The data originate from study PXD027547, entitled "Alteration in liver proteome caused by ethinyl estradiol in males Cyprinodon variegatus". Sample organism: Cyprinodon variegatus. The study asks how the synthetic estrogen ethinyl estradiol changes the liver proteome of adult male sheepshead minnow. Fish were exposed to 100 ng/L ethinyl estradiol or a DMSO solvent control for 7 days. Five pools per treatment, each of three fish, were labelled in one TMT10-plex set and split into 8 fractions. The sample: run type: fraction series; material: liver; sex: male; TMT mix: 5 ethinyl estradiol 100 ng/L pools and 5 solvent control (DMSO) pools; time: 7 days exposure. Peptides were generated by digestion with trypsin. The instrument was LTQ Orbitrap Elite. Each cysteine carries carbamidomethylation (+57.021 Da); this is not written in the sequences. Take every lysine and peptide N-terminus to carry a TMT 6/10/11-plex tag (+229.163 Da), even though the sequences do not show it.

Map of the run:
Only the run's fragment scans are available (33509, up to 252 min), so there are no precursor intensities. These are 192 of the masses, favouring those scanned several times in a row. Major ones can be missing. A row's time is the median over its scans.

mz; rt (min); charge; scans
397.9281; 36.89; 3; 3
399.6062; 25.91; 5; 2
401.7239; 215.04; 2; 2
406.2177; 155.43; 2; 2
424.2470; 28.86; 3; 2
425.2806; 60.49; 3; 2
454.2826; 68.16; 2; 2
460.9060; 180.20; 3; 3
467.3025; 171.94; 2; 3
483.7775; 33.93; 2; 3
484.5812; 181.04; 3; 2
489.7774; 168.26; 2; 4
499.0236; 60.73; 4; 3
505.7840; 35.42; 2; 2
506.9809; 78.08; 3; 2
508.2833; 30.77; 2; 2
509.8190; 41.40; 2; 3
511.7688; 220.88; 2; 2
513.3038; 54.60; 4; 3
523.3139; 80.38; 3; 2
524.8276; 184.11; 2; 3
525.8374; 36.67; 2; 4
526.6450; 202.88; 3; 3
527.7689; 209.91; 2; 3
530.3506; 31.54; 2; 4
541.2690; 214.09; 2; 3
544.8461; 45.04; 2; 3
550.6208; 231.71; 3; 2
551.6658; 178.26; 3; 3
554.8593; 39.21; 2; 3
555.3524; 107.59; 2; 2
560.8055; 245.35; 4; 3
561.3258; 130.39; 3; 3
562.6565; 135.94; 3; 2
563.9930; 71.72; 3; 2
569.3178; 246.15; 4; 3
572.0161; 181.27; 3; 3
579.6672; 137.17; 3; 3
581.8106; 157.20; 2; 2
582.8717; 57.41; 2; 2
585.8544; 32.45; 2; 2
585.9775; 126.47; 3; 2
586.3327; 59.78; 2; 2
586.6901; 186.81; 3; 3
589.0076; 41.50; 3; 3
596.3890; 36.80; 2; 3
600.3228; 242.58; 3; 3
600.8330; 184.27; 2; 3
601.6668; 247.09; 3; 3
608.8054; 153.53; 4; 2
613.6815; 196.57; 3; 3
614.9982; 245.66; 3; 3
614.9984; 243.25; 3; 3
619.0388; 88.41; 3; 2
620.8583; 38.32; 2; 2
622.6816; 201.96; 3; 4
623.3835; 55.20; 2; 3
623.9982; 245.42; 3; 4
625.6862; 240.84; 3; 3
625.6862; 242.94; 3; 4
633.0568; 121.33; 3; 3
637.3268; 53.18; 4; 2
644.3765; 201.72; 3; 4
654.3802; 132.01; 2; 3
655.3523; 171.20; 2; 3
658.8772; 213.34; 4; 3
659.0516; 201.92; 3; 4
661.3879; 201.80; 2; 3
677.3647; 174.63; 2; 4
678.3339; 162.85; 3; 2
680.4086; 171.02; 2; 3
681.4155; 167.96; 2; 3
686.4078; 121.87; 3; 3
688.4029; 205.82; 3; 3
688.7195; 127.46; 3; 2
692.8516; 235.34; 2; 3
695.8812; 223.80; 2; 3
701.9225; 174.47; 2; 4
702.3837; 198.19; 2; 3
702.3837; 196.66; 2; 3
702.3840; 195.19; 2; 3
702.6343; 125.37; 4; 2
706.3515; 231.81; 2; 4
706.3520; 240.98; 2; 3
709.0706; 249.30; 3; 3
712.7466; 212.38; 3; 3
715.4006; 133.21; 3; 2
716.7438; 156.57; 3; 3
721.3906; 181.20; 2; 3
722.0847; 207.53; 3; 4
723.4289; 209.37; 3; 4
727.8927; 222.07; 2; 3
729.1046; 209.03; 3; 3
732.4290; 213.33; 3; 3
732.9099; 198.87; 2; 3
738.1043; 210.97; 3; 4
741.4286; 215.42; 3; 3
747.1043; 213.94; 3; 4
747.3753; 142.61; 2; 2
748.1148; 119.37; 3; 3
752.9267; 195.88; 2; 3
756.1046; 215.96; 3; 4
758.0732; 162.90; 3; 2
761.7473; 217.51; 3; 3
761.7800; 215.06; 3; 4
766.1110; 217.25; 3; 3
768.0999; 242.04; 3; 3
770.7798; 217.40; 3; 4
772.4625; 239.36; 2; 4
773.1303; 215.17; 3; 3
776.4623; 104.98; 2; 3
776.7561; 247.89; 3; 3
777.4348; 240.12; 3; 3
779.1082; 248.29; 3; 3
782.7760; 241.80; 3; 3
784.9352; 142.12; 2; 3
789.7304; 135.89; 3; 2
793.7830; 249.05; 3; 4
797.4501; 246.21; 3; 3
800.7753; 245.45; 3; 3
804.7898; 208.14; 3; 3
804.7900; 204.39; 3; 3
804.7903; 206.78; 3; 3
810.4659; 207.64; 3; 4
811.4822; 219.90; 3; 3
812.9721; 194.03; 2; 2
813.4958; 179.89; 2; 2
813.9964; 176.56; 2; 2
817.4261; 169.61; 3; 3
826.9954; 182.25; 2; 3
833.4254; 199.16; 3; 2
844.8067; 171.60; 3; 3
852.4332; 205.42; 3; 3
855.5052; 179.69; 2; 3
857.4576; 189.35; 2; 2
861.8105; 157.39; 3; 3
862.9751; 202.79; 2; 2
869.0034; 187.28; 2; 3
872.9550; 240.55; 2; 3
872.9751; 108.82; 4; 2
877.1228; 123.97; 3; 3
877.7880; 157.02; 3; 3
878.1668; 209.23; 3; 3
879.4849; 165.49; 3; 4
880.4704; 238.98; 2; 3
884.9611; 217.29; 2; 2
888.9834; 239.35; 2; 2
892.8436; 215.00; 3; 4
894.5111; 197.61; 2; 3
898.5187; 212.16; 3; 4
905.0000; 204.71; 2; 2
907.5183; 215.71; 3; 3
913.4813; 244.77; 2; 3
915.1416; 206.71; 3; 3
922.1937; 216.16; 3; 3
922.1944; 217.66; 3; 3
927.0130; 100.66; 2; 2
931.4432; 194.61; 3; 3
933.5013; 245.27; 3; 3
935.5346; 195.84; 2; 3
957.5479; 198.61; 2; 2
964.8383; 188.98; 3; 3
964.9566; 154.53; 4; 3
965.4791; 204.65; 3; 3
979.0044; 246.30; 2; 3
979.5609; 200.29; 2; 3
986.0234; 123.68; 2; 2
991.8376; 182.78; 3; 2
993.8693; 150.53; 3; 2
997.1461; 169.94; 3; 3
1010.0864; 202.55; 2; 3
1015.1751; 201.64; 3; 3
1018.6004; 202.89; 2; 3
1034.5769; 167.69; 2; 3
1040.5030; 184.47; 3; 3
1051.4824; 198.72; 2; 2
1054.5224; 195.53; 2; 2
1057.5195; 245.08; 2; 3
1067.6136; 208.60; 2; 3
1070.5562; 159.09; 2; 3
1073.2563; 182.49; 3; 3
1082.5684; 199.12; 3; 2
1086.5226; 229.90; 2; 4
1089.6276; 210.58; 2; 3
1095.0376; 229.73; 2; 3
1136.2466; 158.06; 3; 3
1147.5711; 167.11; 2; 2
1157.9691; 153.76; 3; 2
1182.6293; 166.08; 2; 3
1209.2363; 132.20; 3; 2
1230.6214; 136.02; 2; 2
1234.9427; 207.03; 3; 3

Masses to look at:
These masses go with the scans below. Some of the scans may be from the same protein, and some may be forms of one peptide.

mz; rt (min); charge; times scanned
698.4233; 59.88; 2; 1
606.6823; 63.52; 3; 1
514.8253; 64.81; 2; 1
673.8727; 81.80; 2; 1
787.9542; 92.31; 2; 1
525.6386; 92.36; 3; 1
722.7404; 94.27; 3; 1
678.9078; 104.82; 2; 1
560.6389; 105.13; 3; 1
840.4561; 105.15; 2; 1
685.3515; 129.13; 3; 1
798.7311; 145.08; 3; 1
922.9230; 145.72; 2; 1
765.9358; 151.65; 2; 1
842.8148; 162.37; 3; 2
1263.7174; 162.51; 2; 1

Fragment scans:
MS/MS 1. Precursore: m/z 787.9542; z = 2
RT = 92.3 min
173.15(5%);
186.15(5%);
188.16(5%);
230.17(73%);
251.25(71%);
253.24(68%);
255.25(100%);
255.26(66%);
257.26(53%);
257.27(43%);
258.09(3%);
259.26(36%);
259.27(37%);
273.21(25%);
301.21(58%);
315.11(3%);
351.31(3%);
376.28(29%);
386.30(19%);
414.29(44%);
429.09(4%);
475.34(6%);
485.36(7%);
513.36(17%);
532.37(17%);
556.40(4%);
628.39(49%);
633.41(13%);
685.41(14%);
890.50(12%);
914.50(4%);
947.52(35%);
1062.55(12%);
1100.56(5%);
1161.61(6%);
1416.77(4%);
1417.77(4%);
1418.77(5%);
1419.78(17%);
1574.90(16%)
Match: ALVDGPCTGVK, 99%
Peak assignments:
y1 376.28
y2 475.34
y3 532.37
y4 633.41
y6 890.50
y7 947.52
y8 1062.55
y9 1161.61
b1 301.21
b2 414.29
b3 513.36
b4 628.39
b5 685.41
b9 1100.56
a1 273.21
a2 386.30
a3 485.36
precursor 1574.90
internal-GPC 315.11
cleaved tag 230.17

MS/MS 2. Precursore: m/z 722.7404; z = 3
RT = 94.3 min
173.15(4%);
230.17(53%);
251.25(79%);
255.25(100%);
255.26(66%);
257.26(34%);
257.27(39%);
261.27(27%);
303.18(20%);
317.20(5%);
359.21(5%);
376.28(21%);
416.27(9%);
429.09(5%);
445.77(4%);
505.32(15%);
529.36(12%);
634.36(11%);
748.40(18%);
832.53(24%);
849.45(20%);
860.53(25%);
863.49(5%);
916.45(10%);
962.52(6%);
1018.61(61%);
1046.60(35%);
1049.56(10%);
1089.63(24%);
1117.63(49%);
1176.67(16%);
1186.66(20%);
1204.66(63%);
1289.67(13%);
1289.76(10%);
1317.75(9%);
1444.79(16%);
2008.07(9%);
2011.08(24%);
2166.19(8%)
Match: EKGSWASLTNEEK, 99%
Peak assignments:
y1 376.28
y2 505.32
y3 634.36
y4 748.40
y5 849.45
y6 962.52
y7 1049.56
b1 359.21
b4 860.53
b5 1046.60
b6 1117.63
b7 1204.66
b8 1317.75
y9-NH3 1289.67
b7-H2O 1186.66
a4 832.53
a5 1018.61
a7 1176.67
a8 1289.76
precursor 2166.19
cleaved tag 230.17

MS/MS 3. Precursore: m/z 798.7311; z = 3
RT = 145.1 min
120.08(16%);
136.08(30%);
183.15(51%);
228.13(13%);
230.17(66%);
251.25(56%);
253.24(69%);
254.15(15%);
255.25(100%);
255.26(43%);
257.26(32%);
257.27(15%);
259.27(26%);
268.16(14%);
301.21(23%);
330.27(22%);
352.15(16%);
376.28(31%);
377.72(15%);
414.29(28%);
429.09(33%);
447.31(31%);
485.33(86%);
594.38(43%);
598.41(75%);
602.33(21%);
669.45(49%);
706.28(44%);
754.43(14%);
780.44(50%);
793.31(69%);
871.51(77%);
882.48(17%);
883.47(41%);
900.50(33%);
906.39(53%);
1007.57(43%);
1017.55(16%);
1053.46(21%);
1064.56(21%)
Match: AIAIASDLNDQFISPCGGCR, 99%
Peak assignments:
y6 706.28
y7 793.31
y8 906.39
y9 1053.46
b1 301.21
b2 414.29
b3 485.33
b4 598.41
b5 669.45
b7 871.51
immonium F 120.08
cleaved tag 230.17

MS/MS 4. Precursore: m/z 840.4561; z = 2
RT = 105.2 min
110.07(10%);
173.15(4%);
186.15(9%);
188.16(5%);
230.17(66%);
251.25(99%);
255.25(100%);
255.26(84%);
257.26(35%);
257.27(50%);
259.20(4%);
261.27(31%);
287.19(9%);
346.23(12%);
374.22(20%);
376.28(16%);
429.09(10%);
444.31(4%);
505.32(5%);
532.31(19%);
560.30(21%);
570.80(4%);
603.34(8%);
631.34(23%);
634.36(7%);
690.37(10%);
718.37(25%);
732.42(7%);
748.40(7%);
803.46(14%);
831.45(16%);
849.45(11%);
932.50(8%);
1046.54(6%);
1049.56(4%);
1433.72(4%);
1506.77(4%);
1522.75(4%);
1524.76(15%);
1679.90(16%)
Against scan 2, the neutral mass is about 486.30 Da lighter. The peaks in common include that scan's y1, y2, y3, y4, y5 and y7. Shifted by that mass: that scan's b4 to 374.22 (b2 here), b5 to 560.30 (b3 here), b6 to 631.34 (b4 here), b7 to 718.37 (b5 here), b8 to 831.45 (b6 here).
Match: GSWASLTNEEK, 99%
Peak assignments:
y1 376.28
y2 505.32
y3 634.36
y4 748.40
y5 849.45
y7 1049.56
b1 287.19
b2 374.22
b3 560.30
b4 631.34
b5 718.37
b6 831.45
b7 932.50
b8 1046.54
a1 259.20
a2 346.23
a3 532.31
a4 603.34
a5 690.37
a6 803.46
precursor 1679.90
cleaved tag 230.17

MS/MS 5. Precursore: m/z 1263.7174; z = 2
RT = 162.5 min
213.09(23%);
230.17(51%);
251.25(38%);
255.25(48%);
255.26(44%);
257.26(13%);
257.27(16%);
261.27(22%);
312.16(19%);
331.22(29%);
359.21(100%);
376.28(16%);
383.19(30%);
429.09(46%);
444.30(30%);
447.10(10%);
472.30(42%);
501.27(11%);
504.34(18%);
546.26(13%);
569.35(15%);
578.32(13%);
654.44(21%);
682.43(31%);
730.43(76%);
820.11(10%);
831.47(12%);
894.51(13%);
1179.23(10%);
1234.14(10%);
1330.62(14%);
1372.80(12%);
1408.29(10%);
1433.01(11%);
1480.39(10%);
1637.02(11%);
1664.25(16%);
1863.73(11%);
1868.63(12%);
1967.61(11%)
Match: EIPLPDVAYVQQLTPEQK, 99%
Peak assignments:
y1 376.28
y2 504.34
y4 730.43
y5 831.47
b1 359.21
b2 472.30
b3 569.35
b4 682.43
b6 894.51
a1 331.22
a2 444.30
a4 654.44
internal-PD 213.09
internal-PDV 312.16
internal-PDVA 383.19
internal-PDVAY 546.26
cleaved tag 230.17

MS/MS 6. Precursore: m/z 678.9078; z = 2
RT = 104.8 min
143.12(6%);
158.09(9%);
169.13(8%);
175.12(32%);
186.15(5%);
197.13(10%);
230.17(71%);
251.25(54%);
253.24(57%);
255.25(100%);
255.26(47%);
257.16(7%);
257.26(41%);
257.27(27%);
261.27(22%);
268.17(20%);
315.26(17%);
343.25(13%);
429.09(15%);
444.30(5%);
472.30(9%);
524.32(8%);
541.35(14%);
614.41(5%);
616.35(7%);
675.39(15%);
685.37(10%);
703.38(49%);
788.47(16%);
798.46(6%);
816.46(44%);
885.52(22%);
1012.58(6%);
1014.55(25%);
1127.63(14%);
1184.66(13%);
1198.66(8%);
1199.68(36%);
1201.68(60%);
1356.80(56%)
Match: LESGSLPVAVR, 99%
Peak assignments:
y1 175.12
y5 541.35
y9 885.52
y10 1014.55
b1 343.25
b2 472.30
b4 616.35
b5 703.38
b6 816.46
b8 1012.58
y1-NH3 158.09
y2-NH3 257.16
y5-NH3 524.32
b5-H2O 685.37
b6-H2O 798.46
a1 315.26
a5 675.39
a6 788.47
precursor 1356.80
internal-PVA 268.17
cleaved tag 230.17

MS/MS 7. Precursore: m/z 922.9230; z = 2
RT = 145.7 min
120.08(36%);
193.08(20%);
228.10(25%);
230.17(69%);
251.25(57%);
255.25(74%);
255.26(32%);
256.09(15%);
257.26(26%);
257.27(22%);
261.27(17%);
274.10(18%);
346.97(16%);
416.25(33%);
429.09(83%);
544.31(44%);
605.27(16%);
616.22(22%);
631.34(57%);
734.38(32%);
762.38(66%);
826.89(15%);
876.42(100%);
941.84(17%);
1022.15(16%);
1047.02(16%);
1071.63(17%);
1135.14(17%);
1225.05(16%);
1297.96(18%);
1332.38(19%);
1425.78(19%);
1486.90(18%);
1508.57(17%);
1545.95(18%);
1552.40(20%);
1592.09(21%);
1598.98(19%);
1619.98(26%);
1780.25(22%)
Match: WQSMNPTGFTN[+0.9840]GTSS, 60%
Peak assignments:
y2 193.08
b1 416.25
b2 544.31
b3 631.34
b4 762.38
b5 876.42
a4 734.38
internal-TN[+0.9840]G-H2O 256.09
internal-TN[+0.9840]G 274.10
immonium F 120.08
cleaved tag 230.17

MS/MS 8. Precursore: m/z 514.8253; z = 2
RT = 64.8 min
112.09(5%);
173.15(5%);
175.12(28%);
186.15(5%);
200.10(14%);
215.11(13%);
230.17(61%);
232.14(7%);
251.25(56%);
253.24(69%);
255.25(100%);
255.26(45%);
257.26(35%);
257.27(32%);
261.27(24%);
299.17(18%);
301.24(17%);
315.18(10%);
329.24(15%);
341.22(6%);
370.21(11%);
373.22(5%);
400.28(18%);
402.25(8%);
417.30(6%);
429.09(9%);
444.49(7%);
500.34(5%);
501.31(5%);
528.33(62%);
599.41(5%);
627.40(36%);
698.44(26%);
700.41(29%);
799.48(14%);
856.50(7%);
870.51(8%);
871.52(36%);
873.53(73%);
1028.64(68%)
Match: VAQVAVGR, 99%
Peak assignments:
y1 175.12
y2 232.14
y4 402.25
y5 501.31
y7 700.41
b1 329.24
b2 400.28
b3 528.33
b4 627.40
b5 698.44
y2-NH3 215.11
a1 301.24
a3 500.34
a4 599.41
precursor 1028.64
internal-AQV 299.17
internal-AQVA 370.21
immonium R-NH3 112.09
cleaved tag 230.17

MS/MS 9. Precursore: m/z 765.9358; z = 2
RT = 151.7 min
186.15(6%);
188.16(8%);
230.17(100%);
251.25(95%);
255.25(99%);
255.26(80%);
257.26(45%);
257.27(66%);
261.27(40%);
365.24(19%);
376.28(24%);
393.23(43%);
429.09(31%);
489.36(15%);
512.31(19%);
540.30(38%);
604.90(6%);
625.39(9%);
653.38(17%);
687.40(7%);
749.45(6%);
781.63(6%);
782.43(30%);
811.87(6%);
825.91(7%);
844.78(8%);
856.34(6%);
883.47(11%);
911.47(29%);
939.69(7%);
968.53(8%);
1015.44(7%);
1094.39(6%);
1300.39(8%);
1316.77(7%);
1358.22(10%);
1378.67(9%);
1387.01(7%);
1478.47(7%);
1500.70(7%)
Match: YFIEEMIK, 99%
Peak assignments:
y1 376.28
y2 489.36
y4 749.45
b1 393.23
b2 540.30
b3 653.38
b4 782.43
b5 911.47
a1 365.24
a2 512.31
a3 625.39
a5 883.47
cleaved tag 230.17

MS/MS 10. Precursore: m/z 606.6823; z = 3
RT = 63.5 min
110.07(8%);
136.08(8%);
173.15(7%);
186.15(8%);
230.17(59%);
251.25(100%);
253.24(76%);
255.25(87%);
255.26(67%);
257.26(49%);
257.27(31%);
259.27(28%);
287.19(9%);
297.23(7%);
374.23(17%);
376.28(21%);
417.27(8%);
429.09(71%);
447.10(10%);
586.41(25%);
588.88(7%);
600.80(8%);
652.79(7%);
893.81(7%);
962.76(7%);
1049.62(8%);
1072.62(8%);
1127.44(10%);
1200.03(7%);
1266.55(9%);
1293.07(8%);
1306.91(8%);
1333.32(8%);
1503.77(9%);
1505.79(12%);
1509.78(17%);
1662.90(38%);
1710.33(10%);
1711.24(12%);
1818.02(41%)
Match: no peptide assigned

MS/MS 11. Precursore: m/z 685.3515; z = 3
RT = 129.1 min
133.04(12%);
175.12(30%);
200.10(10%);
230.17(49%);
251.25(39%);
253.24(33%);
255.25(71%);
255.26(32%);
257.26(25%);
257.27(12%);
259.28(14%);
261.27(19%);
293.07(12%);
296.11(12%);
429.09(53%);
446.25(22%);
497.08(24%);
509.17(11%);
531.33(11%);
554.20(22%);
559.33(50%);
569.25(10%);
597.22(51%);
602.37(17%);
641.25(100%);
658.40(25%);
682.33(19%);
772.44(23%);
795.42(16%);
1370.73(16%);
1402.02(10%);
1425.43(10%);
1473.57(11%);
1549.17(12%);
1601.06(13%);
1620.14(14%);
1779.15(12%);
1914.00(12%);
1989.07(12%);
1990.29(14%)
Match: DTLVNQCAQILACYR, 99%
Peak assignments:
y1 175.12
y4 569.25
y5 682.33
y6 795.42
b2 446.25
b3 559.33
b4 658.40
b5 772.44
a3 531.33
immonium C(cam) 133.04
cleaved tag 230.17

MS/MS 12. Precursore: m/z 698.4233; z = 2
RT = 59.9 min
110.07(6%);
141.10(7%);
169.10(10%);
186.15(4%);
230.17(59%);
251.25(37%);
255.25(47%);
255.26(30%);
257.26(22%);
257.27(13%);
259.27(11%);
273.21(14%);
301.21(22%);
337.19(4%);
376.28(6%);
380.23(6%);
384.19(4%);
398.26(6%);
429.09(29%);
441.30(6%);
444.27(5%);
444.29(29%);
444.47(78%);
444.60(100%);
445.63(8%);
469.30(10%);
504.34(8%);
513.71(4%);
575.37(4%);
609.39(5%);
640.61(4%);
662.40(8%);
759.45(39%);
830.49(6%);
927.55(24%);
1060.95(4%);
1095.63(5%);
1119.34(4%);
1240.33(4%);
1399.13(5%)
Match: APAPAPSAQK, 99%
Peak assignments:
y1 376.28
y2 504.34
y3 575.37
y4 662.40
y5 759.45
y5²⁺ 380.23
y6 830.49
y7 927.55
y9 1095.63
b1 301.21
b2 398.26
b3 469.30
a1 273.21
a3 441.30
internal-PAPA 337.19
internal-PSAQ 384.19
cleaved tag 230.17

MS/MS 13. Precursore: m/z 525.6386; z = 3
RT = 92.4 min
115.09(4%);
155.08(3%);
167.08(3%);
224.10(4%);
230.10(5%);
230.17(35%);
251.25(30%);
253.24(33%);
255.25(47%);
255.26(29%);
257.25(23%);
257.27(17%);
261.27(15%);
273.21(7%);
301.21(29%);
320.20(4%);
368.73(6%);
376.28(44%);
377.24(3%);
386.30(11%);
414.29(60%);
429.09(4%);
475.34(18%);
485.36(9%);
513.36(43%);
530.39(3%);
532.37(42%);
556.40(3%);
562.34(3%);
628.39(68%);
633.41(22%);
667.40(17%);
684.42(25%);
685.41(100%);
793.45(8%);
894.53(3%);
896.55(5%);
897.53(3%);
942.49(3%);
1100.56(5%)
Same neutral mass as scan 1, in a different charge state and at about the same time. Recurring here: that scan's b3, b4, b5, b9, y1, y2, y3 and y4.
Match: ALVDGPCTGVK, 99%
Peak assignments:
y1 376.28
y2 475.34
y3 532.37
y4 633.41
y5 793.45
b1 301.21
b2 414.29
b3 513.36
b4 628.39
b5 685.41
b7 942.49
b9 1100.56
b5-H2O 667.40
a1 273.21
a2 386.30
a3 485.36
internal-GP 155.08
cleaved tag 230.17

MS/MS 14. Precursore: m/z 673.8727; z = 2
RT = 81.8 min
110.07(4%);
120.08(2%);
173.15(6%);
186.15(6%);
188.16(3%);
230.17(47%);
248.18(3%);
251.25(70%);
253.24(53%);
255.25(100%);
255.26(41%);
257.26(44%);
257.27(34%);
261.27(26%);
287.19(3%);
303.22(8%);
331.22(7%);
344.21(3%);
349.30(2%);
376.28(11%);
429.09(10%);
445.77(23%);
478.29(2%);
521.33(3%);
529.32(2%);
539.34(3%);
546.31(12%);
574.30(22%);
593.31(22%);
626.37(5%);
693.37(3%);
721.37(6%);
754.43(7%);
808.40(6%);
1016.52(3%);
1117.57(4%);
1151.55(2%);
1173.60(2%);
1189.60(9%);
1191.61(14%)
Match: TFDQSYK, 90%
Peak assignments:
y1 376.28
y2 539.34
y3 626.37
y4 754.43
y6 1016.52
b1 331.22
b2 478.29
b3 593.31
b4 721.37
b5 808.40
y2-H2O 521.33
a1 303.22
a4 693.37
immonium F 120.08
cleaved tag 230.17

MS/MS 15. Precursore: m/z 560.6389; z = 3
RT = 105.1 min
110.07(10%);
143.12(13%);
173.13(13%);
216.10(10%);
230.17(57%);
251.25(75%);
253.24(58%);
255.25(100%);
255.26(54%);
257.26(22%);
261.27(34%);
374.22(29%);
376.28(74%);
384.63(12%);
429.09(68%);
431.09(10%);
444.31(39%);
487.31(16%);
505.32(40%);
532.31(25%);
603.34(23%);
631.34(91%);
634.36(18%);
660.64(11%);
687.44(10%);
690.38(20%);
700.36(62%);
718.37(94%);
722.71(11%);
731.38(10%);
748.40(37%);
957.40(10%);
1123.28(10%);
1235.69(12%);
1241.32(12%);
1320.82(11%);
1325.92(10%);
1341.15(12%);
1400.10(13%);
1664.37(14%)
The same neutral mass as scan 4, in a different charge state and at about the same time. Recurring here: that scan's b2, b4, b5, y1, y2, y3 and y4.
Match: GSWASLTNEEK, 99%
Peak assignments:
y1 376.28
y2 505.32
y3 634.36
y4 748.40
b2 374.22
b4 631.34
b5 718.37
y2-H2O 487.31
y4-NH3 731.38
b5-H2O 700.36
a3 532.31
a4 603.34
a5 690.38
cleaved tag 230.17

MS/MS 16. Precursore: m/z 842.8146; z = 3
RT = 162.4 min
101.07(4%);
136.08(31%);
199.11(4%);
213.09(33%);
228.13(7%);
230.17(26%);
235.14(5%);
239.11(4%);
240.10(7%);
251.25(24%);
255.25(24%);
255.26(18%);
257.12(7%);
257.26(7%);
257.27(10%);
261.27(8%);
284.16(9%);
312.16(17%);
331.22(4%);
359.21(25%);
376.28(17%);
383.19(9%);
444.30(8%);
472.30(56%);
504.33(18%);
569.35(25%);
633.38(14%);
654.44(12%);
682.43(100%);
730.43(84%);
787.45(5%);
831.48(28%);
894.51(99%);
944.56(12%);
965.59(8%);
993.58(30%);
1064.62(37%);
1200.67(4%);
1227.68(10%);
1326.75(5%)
The same neutral mass as scan 5, at another charge and at about the same time. Recurring here: scan 5's b2, b3, b4, b6, y1, y2, y4 and y5.
Match: EIPLPDVAYVQQLTPEQK, 99%
Peak assignments:
y1 376.28
y2 504.33
y3 633.38
y4 730.43
y5 831.48
y6 944.56
y8 1200.67
b1 359.21
b2 472.30
b3 569.35
b4 682.43
b6 894.51
b7 993.58
b8 1064.62
b9 1227.68
b10 1326.75
a1 331.22
a2 444.30
a4 654.44
a7 965.59
internal-TP 199.11
internal-PD 213.09
internal-VQ 228.13
internal-QQ 257.12
internal-PDV 312.16
internal-PDVA 383.19
immonium Q 101.07
immonium Y 136.08
cleaved tag 230.17

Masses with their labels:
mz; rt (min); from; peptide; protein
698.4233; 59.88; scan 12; APAPAPSAQK; SEC24 homolog C, COPII coat complex component (A0A3Q2DGV4)
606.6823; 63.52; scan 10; unlabelled; -
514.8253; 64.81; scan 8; VAQVAVGR; UDP-glucose 4-epimerase (A0A3Q2FNY4)
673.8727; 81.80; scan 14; TFDQSYK; Cytochrome c oxidase subunit 4 (A0A3Q2EFQ3)
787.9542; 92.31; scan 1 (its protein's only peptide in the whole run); ALVDGPCTGVK; Large ribosomal subunit protein eL14 (A0A3Q2DLH5) (rests on one peptide)
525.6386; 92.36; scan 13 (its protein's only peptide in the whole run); ALVDGPCTGVK; Large ribosomal subunit protein eL14 (A0A3Q2DLH5) (rests on one peptide)
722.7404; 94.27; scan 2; EKGSWASLTNEEK; Cytochrome c oxidase subunit 4 (A0A3Q2EFQ3)
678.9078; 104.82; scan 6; LESGSLPVAVR; SEC24 homolog C, COPII coat complex component (A0A3Q2DGV4)
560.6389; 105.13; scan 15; GSWASLTNEEK; Cytochrome c oxidase subunit 4 (A0A3Q2EFQ3)
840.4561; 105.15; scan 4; GSWASLTNEEK; Cytochrome c oxidase subunit 4 (A0A3Q2EFQ3)
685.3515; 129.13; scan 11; DTLVNQCAQILACYR; SEC24 homolog C, COPII coat complex component (A0A3Q2DGV4)
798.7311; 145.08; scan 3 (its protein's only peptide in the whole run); AIAIASDLNDQFISPCGGCR; Cytidine deaminase (A0A3Q2CIF7) (rests on one peptide)
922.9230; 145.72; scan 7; WQSMNPTGFTN[+0.9840]GTSS (uncertain); UDP-glucose 4-epimerase (A0A3Q2FNY4), if the peptide is right
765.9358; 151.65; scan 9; YFIEEMIK; UDP-glucose 4-epimerase (A0A3Q2FNY4)
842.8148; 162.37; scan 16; EIPLPDVAYVQQLTPEQK; Cytochrome c oxidase subunit 4 (A0A3Q2EFQ3)
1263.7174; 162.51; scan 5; EIPLPDVAYVQQLTPEQK; Cytochrome c oxidase subunit 4 (A0A3Q2EFQ3)

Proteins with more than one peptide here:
- Scans 2, 4, 5, 14, 15 and 16: 4 peptides of Cytochrome c oxidase subunit 4 (A0A3Q2EFQ3). These scans cover residues 43-60, 66-78 and 132-138 of its 169 residues.
- Scans 6, 11 and 12: 3 peptides of SEC24 homolog C, COPII coat complex component (A0A3Q2DGV4). These scans cover residues 442-451, 1023-1037 and 1111-1121 of its 1246 residues.
- Scans 8 and 9: 2 peptides of UDP-glucose 4-epimerase (A0A3Q2FNY4). These scans cover residues 162-169 and 212-219 of its 350 residues. Scan 7 may belong here too.